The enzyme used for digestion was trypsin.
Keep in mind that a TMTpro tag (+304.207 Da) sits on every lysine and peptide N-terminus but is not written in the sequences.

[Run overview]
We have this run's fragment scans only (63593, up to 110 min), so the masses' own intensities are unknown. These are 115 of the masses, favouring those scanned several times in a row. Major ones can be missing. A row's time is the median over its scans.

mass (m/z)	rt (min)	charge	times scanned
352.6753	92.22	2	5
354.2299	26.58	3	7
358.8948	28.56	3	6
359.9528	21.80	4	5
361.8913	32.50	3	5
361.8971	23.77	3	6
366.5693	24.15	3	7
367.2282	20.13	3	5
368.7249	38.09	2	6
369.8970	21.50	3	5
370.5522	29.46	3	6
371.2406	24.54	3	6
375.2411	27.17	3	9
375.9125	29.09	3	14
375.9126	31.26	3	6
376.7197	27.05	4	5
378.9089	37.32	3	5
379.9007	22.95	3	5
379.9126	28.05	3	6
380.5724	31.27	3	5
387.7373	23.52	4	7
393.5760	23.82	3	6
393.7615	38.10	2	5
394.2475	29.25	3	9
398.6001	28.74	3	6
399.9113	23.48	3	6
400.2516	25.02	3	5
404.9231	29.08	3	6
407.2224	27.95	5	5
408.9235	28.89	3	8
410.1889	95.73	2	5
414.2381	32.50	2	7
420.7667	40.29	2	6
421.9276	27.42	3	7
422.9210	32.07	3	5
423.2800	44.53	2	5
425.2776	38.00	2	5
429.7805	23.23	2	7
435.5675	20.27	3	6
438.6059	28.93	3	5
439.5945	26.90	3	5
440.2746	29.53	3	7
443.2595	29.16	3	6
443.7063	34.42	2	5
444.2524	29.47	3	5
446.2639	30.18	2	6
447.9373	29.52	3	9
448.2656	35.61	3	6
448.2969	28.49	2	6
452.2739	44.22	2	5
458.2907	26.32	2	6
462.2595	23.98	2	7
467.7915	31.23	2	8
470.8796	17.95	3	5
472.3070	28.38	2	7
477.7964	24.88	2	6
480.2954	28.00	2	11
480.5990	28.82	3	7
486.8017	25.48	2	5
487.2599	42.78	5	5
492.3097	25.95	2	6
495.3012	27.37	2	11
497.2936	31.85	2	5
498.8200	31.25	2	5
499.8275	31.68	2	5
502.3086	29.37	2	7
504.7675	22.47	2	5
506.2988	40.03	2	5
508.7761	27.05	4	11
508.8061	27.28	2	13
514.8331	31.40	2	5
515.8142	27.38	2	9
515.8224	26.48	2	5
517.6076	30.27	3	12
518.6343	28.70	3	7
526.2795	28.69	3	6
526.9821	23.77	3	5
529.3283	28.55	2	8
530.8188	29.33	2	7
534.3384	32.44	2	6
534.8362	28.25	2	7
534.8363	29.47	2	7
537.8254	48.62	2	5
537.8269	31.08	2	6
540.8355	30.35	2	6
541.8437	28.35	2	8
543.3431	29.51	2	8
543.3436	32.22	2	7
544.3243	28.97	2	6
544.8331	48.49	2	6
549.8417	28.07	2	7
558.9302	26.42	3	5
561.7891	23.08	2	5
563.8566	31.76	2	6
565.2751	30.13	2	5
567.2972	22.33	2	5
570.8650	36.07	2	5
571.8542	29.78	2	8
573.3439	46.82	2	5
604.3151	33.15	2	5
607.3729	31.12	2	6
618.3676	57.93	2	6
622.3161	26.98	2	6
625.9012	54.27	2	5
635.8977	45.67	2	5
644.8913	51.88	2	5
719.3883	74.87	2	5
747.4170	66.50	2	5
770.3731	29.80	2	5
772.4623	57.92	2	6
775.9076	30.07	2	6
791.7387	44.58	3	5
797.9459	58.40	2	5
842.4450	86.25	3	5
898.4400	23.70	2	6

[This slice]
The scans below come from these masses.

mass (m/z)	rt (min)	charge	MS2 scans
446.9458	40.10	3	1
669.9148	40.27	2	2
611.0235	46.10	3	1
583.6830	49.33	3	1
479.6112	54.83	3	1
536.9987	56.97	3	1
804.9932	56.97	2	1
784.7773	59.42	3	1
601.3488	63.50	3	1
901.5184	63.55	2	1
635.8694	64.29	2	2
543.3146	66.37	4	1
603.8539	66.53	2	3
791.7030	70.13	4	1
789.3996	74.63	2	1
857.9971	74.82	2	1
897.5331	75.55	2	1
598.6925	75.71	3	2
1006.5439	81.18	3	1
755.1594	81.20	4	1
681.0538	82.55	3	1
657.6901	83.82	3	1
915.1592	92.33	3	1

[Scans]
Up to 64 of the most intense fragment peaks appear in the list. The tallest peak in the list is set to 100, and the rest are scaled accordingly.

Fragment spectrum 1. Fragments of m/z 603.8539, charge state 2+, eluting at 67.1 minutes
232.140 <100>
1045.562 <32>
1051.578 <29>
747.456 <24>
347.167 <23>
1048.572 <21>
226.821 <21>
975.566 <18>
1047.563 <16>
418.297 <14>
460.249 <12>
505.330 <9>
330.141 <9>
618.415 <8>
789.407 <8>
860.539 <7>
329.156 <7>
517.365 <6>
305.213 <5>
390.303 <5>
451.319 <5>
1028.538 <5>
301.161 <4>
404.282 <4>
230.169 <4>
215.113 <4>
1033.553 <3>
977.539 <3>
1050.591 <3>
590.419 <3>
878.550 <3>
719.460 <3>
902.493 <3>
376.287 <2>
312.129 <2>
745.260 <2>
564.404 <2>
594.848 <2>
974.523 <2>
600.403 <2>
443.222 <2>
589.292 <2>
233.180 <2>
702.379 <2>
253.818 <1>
Fragment matches:
y2-17 215.113
y2 232.140
cleaved tag 305.213
y3-18 329.156
y3-17 330.141
y3 347.167
a1 390.303
b1 418.297
y4-17 443.222
y4 460.249
b2 505.330
y5 589.292
a3 590.419
prec-18^2 594.848
b3-18 600.403
b3 618.415
y6 702.379
a4 719.460
b4 747.456
y7 789.407
b5 860.539
b6 975.566
Sequence: LSLELN(deam)GR [99%]

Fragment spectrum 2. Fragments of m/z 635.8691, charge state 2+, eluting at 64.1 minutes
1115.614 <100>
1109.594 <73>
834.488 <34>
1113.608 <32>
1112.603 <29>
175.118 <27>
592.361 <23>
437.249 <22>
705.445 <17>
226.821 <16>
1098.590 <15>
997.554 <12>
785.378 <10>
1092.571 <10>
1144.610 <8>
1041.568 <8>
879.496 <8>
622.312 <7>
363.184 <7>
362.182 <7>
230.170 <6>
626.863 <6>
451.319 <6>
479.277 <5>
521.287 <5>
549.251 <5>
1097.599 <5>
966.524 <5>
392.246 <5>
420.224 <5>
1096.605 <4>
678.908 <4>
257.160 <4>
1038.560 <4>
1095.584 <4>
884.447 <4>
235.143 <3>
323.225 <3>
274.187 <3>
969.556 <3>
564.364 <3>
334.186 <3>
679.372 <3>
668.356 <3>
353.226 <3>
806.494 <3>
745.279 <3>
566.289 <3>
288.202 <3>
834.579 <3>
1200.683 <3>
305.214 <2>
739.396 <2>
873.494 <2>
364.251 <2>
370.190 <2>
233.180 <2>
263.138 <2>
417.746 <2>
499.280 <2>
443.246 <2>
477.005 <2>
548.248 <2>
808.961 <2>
Fragment matches:
y1 175.118
y2-17 257.160
y2 274.187
cleaved tag 305.214
a1 364.251
b1 392.246
y3-17 420.224
y3 437.249
int. SIIE 443.246
b2 479.277
a3 564.364
y4 566.289
b3 592.361
prec-18^2 626.863
y5 679.372
b4 705.445
a5 806.494
b5 834.488
y7 879.496
a6 969.556
b6 997.554
Sequence: SSIIEYVR [99%]

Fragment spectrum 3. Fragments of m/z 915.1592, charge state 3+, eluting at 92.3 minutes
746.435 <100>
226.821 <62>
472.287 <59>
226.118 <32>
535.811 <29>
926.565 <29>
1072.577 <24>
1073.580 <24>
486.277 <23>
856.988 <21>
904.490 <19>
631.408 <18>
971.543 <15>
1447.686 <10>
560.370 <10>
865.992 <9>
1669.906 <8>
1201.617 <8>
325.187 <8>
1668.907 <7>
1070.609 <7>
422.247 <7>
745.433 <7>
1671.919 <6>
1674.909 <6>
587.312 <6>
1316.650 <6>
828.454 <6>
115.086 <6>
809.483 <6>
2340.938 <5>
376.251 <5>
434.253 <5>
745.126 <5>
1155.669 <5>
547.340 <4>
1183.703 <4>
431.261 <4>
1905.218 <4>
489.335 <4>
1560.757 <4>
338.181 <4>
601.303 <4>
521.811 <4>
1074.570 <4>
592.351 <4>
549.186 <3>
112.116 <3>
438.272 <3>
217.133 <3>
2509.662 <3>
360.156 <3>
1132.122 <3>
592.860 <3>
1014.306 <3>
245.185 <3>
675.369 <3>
Fragment matches:
int. PQ 226.118
int. PQV 325.187
int. LMD 360.156
b1 376.251
int. PQVL 438.272
y4 472.287
b2 489.335
b3 560.370
y5 587.312
b4 631.408
b5 746.435
y8 828.454
b7 971.543
b8 1070.609
y10 1072.577
y10 M+1 1073.580
b9 1183.703
y11 1201.617
y12 1316.650
y13 1447.686
y14 1560.757
Sequence: ALAADPQVLLMDEPFGALDPVTR [99%]

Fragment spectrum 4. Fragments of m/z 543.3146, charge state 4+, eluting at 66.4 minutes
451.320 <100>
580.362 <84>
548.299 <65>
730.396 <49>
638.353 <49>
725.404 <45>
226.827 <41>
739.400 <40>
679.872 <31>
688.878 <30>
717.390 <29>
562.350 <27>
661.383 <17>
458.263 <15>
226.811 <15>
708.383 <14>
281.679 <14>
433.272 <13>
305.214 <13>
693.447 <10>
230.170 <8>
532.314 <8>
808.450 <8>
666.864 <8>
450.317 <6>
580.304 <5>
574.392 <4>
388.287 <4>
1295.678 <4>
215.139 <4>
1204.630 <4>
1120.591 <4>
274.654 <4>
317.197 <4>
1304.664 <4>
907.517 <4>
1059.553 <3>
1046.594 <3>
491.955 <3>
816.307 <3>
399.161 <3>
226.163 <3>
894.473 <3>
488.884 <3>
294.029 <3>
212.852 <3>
Fragment matches:
int. TL 215.139
y1^2 226.163
y2-18^2 281.679
cleaved tag 305.214
b1 433.272
y1 451.320
b6^2 532.314
b2 548.299
y2-18 562.350
y2 580.362
b8^2 638.353
b3 661.383
b9-18^2 679.872
b9^2 688.878
y3 693.447
b10-18^2 730.396
b10^2 739.400
b4 808.450
b5 907.517
b6-17 1046.594
Sequence: QDIFVRPDTTLEK [99%]

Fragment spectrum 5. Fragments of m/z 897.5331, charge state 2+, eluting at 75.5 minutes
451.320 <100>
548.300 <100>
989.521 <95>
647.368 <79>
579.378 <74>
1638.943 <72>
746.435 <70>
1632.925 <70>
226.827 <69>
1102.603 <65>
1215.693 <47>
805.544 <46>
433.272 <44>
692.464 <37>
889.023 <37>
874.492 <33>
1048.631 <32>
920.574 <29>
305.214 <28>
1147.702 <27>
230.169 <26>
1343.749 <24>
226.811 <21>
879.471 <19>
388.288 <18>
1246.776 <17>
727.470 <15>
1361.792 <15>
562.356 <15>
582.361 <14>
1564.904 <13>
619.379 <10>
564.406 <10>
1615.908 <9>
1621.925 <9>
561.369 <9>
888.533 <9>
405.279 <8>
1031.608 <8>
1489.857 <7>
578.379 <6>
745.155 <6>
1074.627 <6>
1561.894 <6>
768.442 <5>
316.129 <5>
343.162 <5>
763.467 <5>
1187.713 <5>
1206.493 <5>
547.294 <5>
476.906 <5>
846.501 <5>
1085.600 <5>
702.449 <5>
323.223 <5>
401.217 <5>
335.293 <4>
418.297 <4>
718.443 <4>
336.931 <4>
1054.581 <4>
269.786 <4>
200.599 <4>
Fragment matches:
cleaved tag 305.214
int. VQD 343.162
a1 405.279
b1 433.272
y1 451.320
b2 548.300
y2-18 561.369
y2-17 562.356
y2 579.378
a3 619.379
b3 647.368
y3 692.464
a4 718.443
b4 746.435
y4 805.544
a5 846.501
b5 874.492
prec-18^2 888.533
prec-17^2 889.023
y5 920.574
b6 989.521
y6-17 1031.608
y6 1048.631
b7 1102.603
y7 1147.702
b8 1215.693
y8 1246.776
b9 1343.749
y9 1361.792
Sequence: QDVVQDLIQK [99%]

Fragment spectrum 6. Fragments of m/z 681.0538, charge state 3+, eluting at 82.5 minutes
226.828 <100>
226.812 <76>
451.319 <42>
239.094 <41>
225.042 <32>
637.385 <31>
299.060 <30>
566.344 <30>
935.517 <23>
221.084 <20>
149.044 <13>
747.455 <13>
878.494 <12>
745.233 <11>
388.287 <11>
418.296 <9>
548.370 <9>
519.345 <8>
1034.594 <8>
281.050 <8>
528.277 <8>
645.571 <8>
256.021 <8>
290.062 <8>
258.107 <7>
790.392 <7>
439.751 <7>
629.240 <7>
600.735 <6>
Fragment matches:
int. GEA 258.107
b1 418.296
y1 451.319
b2 519.345
y2 566.344
y3 637.385
b4 747.455
b5 878.494
b6 935.517
b7 1034.594
Sequence: ITLN(deam)MGVGEAIADK [95%]

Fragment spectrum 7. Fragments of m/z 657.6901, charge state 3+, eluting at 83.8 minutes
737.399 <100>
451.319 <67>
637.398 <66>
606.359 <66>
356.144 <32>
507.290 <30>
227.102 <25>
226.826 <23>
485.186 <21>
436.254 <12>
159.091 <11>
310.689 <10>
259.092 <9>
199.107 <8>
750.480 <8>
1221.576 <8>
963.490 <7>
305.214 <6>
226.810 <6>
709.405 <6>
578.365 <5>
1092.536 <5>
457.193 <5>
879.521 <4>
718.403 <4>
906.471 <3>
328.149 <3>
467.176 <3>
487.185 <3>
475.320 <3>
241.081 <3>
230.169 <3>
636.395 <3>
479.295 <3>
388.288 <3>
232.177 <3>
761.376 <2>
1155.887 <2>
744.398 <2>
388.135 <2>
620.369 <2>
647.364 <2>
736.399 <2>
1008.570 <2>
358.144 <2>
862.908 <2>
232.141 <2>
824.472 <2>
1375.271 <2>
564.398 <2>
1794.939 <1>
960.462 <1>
Fragment matches:
Imm-W 159.091
int. PE-28 199.107
int. PE 227.102
int. EE-18 241.081
int. EE 259.092
cleaved tag 305.214
y2-17^2 310.689
int. PEE 356.144
int. MPE 358.144
int. EEE 388.135
b1 436.254
y1 451.319
a2 479.295
int. PEEE 485.186
int. MPEE 487.185
b2 507.290
a3 578.365
b3 606.359
y2-17 620.369
y2 637.398
a4 709.405
b4 737.399
y3 750.480
y4 879.521
b6 963.490
y5 1008.570
b7 1092.536
b8 1221.576
Sequence: MAVMPEEELWK [99%]

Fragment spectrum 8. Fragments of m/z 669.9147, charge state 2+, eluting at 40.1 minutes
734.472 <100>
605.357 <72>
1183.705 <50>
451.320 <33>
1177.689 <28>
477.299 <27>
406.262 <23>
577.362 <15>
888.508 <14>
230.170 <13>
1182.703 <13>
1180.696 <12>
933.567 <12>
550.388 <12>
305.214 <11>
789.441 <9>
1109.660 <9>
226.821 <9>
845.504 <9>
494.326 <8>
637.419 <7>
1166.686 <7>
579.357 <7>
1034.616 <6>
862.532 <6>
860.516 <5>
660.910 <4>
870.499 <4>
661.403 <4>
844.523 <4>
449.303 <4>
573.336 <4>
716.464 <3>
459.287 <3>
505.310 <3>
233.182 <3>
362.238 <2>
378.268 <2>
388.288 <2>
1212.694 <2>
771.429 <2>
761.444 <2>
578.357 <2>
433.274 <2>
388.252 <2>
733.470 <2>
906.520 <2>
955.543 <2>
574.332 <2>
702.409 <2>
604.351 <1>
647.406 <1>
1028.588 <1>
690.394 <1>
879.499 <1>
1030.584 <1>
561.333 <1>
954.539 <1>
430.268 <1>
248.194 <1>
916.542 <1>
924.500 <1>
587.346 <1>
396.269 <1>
Fragment matches:
cleaved tag 305.214
a1 378.268
b1 406.262
a2 449.303
y1 451.320
b2-18 459.287
b2 477.299
y2 550.388
a3 577.362
b3-18 587.346
b3 605.357
y3 637.419
prec-18^2 660.910
prec-17^2 661.403
b4 702.409
y4-18 716.464
y4 734.472
a5 761.444
b5-18 771.429
b5 789.441
y5-18 844.523
y5-17 845.504
a6 860.516
y5 862.532
b6-18 870.499
b6 888.508
y6-17 916.542
y6 933.567
Sequence: TAQPSVK [99%]

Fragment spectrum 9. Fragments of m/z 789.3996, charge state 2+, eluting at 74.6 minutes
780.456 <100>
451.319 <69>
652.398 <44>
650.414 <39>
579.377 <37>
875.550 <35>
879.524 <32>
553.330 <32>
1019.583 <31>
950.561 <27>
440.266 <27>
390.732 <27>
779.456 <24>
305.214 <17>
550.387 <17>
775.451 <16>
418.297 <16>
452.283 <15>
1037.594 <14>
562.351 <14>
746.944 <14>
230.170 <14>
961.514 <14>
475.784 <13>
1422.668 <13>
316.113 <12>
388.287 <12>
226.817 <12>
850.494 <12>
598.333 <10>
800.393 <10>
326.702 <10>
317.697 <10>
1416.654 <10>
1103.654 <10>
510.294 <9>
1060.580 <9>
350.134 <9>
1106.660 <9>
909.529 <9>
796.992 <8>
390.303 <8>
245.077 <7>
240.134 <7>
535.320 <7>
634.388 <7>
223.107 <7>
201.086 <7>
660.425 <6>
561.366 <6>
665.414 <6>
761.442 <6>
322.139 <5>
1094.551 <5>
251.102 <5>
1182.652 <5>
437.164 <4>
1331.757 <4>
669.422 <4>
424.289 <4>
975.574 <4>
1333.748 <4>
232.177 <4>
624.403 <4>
Fragment matches:
cleaved tag 305.214
a1 424.289
b1 452.283
y4 598.333
y6 800.393
Sequence: FNPDSDYFLR [50%]
Likely also present: FTVQVASYADEAEAQK/3 at m/z 789.09, with y1 451.319, b2 553.330, y2 579.377, y3 650.414, b3 652.398, y4 779.456, b4 780.456, y5 850.494, b5 879.524, b6 950.561, b7 1037.594

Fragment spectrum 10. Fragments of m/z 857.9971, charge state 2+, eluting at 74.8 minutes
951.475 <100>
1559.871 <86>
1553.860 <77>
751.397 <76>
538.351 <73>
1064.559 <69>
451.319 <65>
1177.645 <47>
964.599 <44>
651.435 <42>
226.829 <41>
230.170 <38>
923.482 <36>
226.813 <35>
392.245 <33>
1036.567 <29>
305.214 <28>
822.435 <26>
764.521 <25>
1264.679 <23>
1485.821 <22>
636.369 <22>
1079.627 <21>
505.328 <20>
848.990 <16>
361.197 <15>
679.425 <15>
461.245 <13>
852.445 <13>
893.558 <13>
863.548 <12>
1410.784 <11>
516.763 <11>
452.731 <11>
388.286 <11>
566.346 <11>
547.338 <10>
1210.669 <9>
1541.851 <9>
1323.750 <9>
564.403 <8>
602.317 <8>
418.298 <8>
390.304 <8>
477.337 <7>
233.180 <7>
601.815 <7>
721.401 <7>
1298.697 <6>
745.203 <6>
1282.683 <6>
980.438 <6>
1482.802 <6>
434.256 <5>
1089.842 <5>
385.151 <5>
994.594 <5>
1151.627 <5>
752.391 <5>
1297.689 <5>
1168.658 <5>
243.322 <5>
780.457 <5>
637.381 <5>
Fragment matches:
cleaved tag 305.214
b1 392.245
y1 451.319
a2 477.337
b2 505.328
y2 538.351
b3 636.369
y3 651.435
b4 751.397
y4 764.521
b5 822.435
prec-18^2 848.990
y5 893.558
a6 923.482
b6 951.475
y6 964.599
a7 1036.567
b7 1064.559
y7 1079.627
b8 1177.645
y8 1210.669
b9 1264.679
y9 1323.750
Sequence: SLMDAEIISK [99%]

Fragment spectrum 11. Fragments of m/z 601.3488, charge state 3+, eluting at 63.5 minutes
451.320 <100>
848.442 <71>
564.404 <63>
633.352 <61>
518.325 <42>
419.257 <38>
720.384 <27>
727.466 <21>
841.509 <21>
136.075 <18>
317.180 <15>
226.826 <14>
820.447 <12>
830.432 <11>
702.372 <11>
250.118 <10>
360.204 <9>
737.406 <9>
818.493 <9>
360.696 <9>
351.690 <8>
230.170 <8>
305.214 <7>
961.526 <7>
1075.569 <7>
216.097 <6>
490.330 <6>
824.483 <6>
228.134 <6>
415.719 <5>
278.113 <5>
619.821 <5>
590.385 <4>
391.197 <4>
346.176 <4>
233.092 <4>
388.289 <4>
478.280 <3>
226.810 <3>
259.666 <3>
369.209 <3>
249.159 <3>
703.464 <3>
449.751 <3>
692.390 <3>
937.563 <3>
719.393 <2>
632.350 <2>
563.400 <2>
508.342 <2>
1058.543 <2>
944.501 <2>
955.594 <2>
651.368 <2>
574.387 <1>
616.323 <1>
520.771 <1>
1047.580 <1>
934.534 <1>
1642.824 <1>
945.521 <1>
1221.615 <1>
Fragment matches:
Imm-Y 136.075
int. SQ 216.097
int. IN 228.134
int. NY-28 250.118
int. NY 278.113
cleaved tag 305.214
int. INY 391.197
b1 419.257
y1 451.320
a2 490.330
b2 518.325
y2 564.404
b3-17 616.323
b3 633.352
y9^2 692.390
b4-18 702.372
b4 720.384
y3 727.466
a5 820.447
y4-17 824.483
b5-18 830.432
y4 841.509
b5 848.442
y5-17 937.563
b6-17 944.501
b6 961.526
a7 1047.580
b7-17 1058.543
b7 1075.569
b8-17 1221.615
Sequence: NVDSQINYLK [99%]

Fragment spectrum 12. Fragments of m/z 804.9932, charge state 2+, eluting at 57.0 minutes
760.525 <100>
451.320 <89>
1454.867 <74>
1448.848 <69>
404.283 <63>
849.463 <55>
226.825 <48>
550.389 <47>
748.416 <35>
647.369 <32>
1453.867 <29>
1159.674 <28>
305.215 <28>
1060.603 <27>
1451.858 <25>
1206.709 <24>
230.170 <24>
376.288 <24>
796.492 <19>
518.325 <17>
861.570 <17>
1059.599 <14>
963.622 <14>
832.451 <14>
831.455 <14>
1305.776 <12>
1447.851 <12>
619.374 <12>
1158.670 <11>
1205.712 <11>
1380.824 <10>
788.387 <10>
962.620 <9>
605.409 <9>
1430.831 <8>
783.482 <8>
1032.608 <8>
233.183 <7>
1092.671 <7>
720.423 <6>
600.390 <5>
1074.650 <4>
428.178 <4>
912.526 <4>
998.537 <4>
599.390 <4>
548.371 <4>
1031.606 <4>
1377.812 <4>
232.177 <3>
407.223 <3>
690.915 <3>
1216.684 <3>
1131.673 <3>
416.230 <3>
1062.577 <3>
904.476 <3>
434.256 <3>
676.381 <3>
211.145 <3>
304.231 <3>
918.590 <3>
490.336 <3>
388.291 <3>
Fragment matches:
int. PI 211.145
cleaved tag 305.215
a1 376.288
b1 404.283
y1 451.320
a2 490.336
b2 518.325
y2 550.389
a3 619.374
b3 647.369
a4 720.423
b4 748.416
y4 760.525
b5-18 831.455
b5-18 M+1 832.451
b5 849.463
y5 861.570
y6 962.620
a7 1031.606
b7 1059.599
b8 1158.670
y8 1205.712
Sequence: VNETTPIVK [99%]

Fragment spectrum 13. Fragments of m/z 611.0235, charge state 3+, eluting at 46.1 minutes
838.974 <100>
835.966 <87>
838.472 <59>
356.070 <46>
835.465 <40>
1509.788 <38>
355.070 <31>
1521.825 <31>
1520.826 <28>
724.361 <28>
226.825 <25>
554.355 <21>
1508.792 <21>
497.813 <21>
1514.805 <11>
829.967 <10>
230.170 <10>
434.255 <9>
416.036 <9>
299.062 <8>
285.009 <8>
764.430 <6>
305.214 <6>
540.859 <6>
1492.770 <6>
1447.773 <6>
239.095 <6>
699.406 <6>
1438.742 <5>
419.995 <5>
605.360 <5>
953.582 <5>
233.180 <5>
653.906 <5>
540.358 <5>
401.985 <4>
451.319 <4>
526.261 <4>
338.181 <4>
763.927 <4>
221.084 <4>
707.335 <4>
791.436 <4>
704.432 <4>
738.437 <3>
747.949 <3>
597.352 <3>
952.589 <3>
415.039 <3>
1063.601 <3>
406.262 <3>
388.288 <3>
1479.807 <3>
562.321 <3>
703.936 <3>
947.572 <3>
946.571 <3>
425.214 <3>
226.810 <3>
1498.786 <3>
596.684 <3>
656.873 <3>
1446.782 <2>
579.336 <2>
Fragment matches:
cleaved tag 305.214
y2 338.181
a1 406.262
y3 425.214
b1 434.255
b3^2 497.813
y4 526.261
b4^2 554.355
b2 562.321
y9^2 699.406
b7^2 703.936
b7^2 M+1 704.432
y6-17 707.335
y6 724.361
b8-18^2 738.437
Sequence: EQKLPTTSYR [90%]

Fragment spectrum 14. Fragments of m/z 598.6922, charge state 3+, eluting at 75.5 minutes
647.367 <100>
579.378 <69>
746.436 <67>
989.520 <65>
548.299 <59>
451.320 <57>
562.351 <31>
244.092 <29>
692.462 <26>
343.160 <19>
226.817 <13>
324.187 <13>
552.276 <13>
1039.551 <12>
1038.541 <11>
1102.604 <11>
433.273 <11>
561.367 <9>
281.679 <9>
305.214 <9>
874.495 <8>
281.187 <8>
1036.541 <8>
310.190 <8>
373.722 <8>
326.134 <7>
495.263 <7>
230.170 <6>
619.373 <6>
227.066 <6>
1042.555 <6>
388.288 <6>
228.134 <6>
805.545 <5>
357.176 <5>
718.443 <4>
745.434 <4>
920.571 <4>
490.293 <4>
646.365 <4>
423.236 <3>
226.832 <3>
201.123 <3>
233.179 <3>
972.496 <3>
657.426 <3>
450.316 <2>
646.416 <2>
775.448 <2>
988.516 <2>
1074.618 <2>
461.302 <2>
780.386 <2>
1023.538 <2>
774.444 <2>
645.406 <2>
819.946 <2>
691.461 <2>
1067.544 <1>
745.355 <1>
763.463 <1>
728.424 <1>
The same neutral mass as scan 5, in a different charge state and at about the same time. Shared peaks include that scan's b5, b6, b7, y1, y2, y3, y4 and y5.
Fragment matches:
int. VQ 228.134
int. QD 244.092
y2-17^2 281.679
cleaved tag 305.214
int. VQD 343.160
int. QDL 357.176
b1 433.273
y1 451.320
b2 548.299
y2-18 561.367
y2-17 562.351
y2 579.378
a3 619.373
b3 647.367
y3 692.462
a4 718.443
b4-18 728.424
b4 746.436
y4 805.545
b5 874.495
y5 920.571
b6-17 972.496
b6 989.520
b7 1102.604
Sequence: QDVVQDLIQK [99%]
Likely also present: ILDEFTR/2 at m/z 599.34, with y3 423.236, y4 552.276, b4 775.448, y6 780.386

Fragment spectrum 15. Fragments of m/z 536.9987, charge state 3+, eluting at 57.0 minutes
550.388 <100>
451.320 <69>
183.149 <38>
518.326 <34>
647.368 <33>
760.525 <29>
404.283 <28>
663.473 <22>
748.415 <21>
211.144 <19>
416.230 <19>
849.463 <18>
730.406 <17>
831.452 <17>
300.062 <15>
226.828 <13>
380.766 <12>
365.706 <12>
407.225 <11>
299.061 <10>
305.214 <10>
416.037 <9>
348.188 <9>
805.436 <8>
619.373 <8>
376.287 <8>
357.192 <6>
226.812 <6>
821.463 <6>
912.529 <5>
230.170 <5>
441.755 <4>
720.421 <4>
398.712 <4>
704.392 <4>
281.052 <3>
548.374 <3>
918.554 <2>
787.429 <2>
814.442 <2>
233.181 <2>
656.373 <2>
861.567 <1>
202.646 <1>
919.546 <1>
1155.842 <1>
Same neutral mass as scan 12, in a different charge state and at about the same time. The peaks in common include scan 12's b2, b3, b4, b5, y1, y2, y4 and y5.
Fragment matches:
int. PI-28 183.149
int. PI 211.144
cleaved tag 305.214
a1 376.287
y4^2 380.766
b1 404.283
y1 451.320
b2 518.326
y2 550.388
a3 619.373
b3 647.368
y3 663.473
a4 720.421
b4-18 730.406
b4 748.415
y4 760.525
a5 821.463
b5-18 831.452
b5 849.463
y5 861.567
Sequence: VNETTPIVK [99%]

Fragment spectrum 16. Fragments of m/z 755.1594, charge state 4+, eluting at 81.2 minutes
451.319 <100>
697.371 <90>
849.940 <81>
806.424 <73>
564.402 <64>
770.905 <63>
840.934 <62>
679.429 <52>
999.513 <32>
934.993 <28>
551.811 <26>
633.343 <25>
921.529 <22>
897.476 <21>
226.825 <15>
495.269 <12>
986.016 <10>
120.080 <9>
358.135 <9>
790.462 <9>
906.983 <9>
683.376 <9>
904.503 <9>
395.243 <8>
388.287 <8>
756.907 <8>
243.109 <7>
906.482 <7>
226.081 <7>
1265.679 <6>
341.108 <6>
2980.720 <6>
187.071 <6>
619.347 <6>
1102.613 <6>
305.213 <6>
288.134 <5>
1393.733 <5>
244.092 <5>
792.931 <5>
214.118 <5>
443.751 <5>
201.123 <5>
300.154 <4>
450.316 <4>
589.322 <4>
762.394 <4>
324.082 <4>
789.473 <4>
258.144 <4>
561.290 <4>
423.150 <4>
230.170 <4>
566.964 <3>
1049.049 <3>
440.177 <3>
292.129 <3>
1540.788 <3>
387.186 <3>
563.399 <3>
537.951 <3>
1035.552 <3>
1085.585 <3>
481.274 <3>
Fragment matches:
Imm-F 120.080
int. GE 187.071
int. SI 201.123
int. VN 214.118
int. NE-18 226.081
int. NQ 243.109
int. NE 244.092
int. SIG 258.144
int. YQ 292.129
int. IGE 300.154
cleaved tag 305.213
int. NQD 358.135
int. SIGE 387.186
y4-18^2 395.243
y1 451.319
b6^2 495.269
b7^2 551.811
y2 564.402
b8^2 633.343
y3 679.429
b9^2 697.371
b10-17^2 762.394
b10^2 770.905
y4-18 789.473
y4-17 790.462
b11^2 806.424
b12-18^2 840.934
b12^2 849.940
b13-18^2 897.476
y5-17 904.503
b13^2 906.482
b13^2 M+1 906.983
y5 921.529
b14^2 934.993
b15^2 999.513
b16^2 1049.049
b7-17 1085.585
b7 1102.613
b8 1265.679
b9 1393.733
Sequence: IGRDNEIYQFASIGEVNQDLK [99%]

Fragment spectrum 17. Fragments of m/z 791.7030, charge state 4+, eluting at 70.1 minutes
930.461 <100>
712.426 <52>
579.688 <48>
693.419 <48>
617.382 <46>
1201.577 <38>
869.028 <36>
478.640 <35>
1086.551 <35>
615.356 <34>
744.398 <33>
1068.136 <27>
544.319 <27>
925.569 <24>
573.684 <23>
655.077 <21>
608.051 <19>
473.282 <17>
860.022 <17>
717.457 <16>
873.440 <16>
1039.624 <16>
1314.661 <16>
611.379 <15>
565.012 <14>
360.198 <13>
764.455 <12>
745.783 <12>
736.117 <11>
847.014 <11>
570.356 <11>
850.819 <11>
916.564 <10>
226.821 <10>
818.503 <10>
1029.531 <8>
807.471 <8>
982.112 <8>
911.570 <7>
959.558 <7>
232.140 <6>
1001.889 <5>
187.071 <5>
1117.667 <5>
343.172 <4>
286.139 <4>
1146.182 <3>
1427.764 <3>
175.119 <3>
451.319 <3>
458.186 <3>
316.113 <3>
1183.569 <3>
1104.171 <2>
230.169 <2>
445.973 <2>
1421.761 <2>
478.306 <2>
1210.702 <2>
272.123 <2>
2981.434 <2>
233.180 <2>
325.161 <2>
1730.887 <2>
Fragment matches:
y1 175.119
int. GE 187.071
y2 232.140
int. DGV 272.123
int. IDG 286.139
int. GEE 316.113
y3-17 343.172
y3 360.198
y4 473.282
b7^3 478.640
y5 544.319
b10^3 579.688
y6 615.356
b11^3 617.382
b12^3 655.077
b13^3 693.419
b14^3 712.426
b7^2 717.457
y7 744.398
b16^3 764.455
b17^3 807.471
b9^2 818.503
b10-18^2 860.022
b10^2 869.028
y8 873.440
b11-18^2 916.564
b11^2 925.569
y9 930.461
b12^2 982.112
y10 1029.531
b13^2 1039.624
b14^2 1068.136
y11 1086.551
b15^2 1117.667
b16^2 1146.182
y12-18 1183.569
y12 1201.577
b17^2 1210.702
y13 1314.661
y17 1730.887
Sequence: RVVINKDTTTIIDGVGEEAAIQGR [99%]

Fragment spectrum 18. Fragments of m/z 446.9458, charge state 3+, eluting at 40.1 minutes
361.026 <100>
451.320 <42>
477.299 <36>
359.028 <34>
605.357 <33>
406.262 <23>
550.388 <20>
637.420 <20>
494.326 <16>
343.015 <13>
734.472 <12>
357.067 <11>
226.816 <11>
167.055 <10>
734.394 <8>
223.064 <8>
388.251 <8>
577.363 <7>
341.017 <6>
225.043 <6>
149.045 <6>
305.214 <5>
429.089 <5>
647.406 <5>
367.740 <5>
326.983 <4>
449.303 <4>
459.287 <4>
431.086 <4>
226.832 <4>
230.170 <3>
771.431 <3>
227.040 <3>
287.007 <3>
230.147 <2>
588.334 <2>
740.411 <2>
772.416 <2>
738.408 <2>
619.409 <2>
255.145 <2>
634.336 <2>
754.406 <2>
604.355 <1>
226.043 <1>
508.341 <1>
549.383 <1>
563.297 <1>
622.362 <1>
The same neutral mass as scan 8, at another charge and at about the same time. The peaks in common include scan 8's b1, b2, b3, y1, y2, y3 and y4.
Fragment matches:
cleaved tag 305.214
y4^2 367.740
b1 406.262
a2 449.303
y1 451.320
b2-18 459.287
b2 477.299
y2 550.388
a3 577.363
b3-17 588.334
b3 605.357
y3-18 619.409
y3 637.420
y4 734.472
b5-18 771.431
b5-17 772.416
Sequence: TAQPSVK [99%]

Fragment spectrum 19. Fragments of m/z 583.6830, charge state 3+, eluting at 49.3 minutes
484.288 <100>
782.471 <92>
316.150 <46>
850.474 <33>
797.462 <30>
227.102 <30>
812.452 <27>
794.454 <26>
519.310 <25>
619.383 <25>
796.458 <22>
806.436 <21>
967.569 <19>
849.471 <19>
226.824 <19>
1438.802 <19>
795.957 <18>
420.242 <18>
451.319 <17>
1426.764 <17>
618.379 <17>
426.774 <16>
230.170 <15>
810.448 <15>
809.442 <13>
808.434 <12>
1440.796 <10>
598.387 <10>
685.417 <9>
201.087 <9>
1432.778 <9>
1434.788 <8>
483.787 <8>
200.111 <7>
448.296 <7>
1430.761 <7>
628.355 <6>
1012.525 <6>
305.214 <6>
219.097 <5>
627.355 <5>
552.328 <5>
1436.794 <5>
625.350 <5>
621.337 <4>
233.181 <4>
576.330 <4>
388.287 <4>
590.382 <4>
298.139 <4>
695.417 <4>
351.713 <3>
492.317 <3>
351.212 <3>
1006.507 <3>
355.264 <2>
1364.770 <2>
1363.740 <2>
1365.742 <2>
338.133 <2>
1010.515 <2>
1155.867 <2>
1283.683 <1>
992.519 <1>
Fragment matches:
cleaved tag 305.214
b2^2 426.774
y1 451.319
b3^2 484.288
b5^2 576.330
y2 598.387
y3 685.417
y4 782.471
b3 967.569
y6 1012.525
Sequence: KDDPSFK [99%]

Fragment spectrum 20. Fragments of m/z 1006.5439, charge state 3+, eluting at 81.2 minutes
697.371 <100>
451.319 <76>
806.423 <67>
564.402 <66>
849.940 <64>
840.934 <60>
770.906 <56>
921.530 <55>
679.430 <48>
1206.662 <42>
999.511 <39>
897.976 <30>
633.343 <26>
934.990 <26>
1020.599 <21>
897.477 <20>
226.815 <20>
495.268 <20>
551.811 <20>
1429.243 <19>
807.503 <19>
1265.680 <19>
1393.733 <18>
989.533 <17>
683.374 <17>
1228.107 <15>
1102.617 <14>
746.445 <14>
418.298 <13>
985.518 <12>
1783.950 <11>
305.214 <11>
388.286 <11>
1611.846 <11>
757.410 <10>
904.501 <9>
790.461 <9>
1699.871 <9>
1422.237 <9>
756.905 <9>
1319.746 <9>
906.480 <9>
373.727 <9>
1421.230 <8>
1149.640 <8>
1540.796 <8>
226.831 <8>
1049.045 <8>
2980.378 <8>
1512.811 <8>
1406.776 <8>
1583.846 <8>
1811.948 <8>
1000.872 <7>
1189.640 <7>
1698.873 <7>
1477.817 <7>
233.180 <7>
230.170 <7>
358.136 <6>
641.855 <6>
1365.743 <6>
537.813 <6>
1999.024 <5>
The same neutral mass as scan 16, in a different charge state and at about the same time. Recurring here: scan 16's b13^2, b14^2, b15^2, b16^2, y1, y2, y3 and y5.
Fragment matches:
cleaved tag 305.214
int. NQD 358.136
b4^2 373.727
b1 418.298
y1 451.319
b6^2 495.268
b7^2 551.811
y2 564.402
b8^2 633.343
y3 679.430
b9^2 697.371
b4 746.445
b10^2 770.906
y4-17 790.461
b11^2 806.423
b12-18^2 840.934
b12^2 849.940
b13-18^2 897.477
b13-17^2 897.976
y5-17 904.501
b13^2 906.480
y5 921.530
b14^2 934.990
b6 989.533
b15^2 999.511
prec-17^3 1000.872
y6 1020.599
b16^2 1049.045
b7 1102.617
y7 1149.640
y8-17 1189.640
y8 1206.662
b8 1265.680
y9 1319.746
a9 1365.743
b9 1393.733
y10 1406.776
y11 1477.817
a10 1512.811
b10 1540.796
a11 1583.846
b11 1611.846
b12 1698.873
b12 M+1 1699.871
b13 1811.948
Sequence: IGRDNEIYQFASIGEVNQDLK [99%]

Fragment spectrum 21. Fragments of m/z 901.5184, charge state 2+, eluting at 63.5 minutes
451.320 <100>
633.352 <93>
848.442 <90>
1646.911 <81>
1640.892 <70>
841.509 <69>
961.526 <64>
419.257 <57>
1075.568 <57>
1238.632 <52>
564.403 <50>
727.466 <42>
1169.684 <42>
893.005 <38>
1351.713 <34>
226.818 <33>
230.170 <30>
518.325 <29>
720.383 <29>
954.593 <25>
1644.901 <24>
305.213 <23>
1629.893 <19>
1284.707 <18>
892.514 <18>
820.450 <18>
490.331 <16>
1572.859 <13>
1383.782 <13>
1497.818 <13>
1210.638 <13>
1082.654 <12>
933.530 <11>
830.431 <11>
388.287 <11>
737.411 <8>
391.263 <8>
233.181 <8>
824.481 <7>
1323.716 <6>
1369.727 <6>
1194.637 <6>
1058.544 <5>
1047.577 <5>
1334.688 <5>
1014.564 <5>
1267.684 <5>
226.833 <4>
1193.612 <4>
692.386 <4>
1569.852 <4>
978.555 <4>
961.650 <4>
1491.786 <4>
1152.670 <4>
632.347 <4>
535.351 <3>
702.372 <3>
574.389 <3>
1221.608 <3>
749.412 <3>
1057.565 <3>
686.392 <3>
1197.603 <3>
Same neutral mass as scan 11, in a different charge state and at about the same time. The peaks in common include scan 11's b5, b6, b7, y1, y2, y3, y4 and y9^2.
Fragment matches:
cleaved tag 305.213
a1 391.263
b1 419.257
y1 451.320
a2 490.331
b2 518.325
y2 564.403
b3 633.352
y9^2 692.386
b4-18 702.372
b4 720.383
y3 727.466
a5 820.450
y4-17 824.481
b5-18 830.431
y4 841.509
b5 848.442
prec-18^2 892.514
prec-17^2 893.005
a6 933.530
y5 954.593
b6 961.526
a7 1047.577
b7-18 1057.565
b7-17 1058.544
b7 1075.568
y6 1082.654
y7 1169.684
a8 1210.638
b8-17 1221.608
b8 1238.632
y8-17 1267.684
y8 1284.707
a9 1323.716
b9-17 1334.688
b9 1351.713
y9 1383.782
Sequence: NVDSQINYLK [99%]

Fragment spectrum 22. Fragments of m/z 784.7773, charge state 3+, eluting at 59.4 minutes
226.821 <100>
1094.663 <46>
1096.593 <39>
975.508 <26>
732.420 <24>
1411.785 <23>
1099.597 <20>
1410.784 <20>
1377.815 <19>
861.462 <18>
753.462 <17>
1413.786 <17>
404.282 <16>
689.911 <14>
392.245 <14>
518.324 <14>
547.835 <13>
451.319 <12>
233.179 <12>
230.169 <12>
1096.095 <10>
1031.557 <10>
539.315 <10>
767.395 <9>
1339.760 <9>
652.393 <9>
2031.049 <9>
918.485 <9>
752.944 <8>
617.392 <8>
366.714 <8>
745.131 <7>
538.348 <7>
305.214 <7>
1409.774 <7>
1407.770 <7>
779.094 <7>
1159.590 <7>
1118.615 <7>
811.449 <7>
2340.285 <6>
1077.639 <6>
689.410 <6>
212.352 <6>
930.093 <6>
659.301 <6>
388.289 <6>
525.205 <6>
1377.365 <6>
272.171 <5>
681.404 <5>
Fragment matches:
cleaved tag 305.214
b1 404.282
b2 518.324
y7^2 547.835
b3 617.392
y10^2 689.410
b4 732.420
prec-17^3 779.094
b5 861.462
b6 975.508
y7-17 1077.639
y7 1094.663
b8 1159.590
y10 1377.815
Sequence: VNVDENPSVPGKYGIR [99%]

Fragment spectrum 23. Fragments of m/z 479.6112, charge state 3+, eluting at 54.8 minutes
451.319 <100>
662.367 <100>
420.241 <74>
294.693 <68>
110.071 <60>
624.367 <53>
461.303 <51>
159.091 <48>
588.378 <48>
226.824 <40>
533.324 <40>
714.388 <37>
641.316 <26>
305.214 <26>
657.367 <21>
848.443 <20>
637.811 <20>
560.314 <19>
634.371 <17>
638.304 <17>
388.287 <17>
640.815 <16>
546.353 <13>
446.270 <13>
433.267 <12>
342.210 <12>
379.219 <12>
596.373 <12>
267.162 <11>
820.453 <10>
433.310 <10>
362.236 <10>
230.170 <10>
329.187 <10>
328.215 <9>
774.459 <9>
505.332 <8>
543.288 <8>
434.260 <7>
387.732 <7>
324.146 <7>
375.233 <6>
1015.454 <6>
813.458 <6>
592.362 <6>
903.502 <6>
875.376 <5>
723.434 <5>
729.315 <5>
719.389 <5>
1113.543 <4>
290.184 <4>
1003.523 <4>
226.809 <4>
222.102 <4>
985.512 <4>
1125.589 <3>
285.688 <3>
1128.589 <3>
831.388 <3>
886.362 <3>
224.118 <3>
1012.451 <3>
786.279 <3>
Fragment matches:
cleaved tag 305.214
y6^2 329.187
b1 362.236
y3 375.233
a2 433.310
y4 446.270
b2 461.303
y5-17 543.288
y5 560.314
a3 596.373
b3 624.367
y6 657.367
y7 714.388
b4 723.434
y8 813.458
Sequence: GVYVGPNASLR [99%]

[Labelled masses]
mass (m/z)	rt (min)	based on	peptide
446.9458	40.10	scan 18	TAQPSVK
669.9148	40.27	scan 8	TAQPSVK
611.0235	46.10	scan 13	EQKLPTTSYR
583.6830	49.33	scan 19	KDDPSFK
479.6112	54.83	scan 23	GVYVGPNASLR
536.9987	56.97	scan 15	VNETTPIVK
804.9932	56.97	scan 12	VNETTPIVK
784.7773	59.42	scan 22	VNVDENPSVPGKYGIR
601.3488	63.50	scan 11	NVDSQINYLK
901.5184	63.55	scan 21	NVDSQINYLK
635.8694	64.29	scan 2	SSIIEYVR
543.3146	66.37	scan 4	QDIFVRPDTTLEK
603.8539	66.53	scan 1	LSLELN(deam)GR
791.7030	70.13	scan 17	RVVINKDTTTIIDGVGEEAAIQGR
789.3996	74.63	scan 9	FNPDSDYFLR (only a guess)
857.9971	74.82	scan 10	SLMDAEIISK
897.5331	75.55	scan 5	QDVVQDLIQK
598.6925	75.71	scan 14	QDVVQDLIQK
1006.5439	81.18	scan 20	IGRDNEIYQFASIGEVNQDLK
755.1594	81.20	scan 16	IGRDNEIYQFASIGEVNQDLK
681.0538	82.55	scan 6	ITLN(deam)MGVGEAIADK
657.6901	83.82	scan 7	MAVMPEEELWK
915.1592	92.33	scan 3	ALAADPQVLLMDEPFGALDPVTR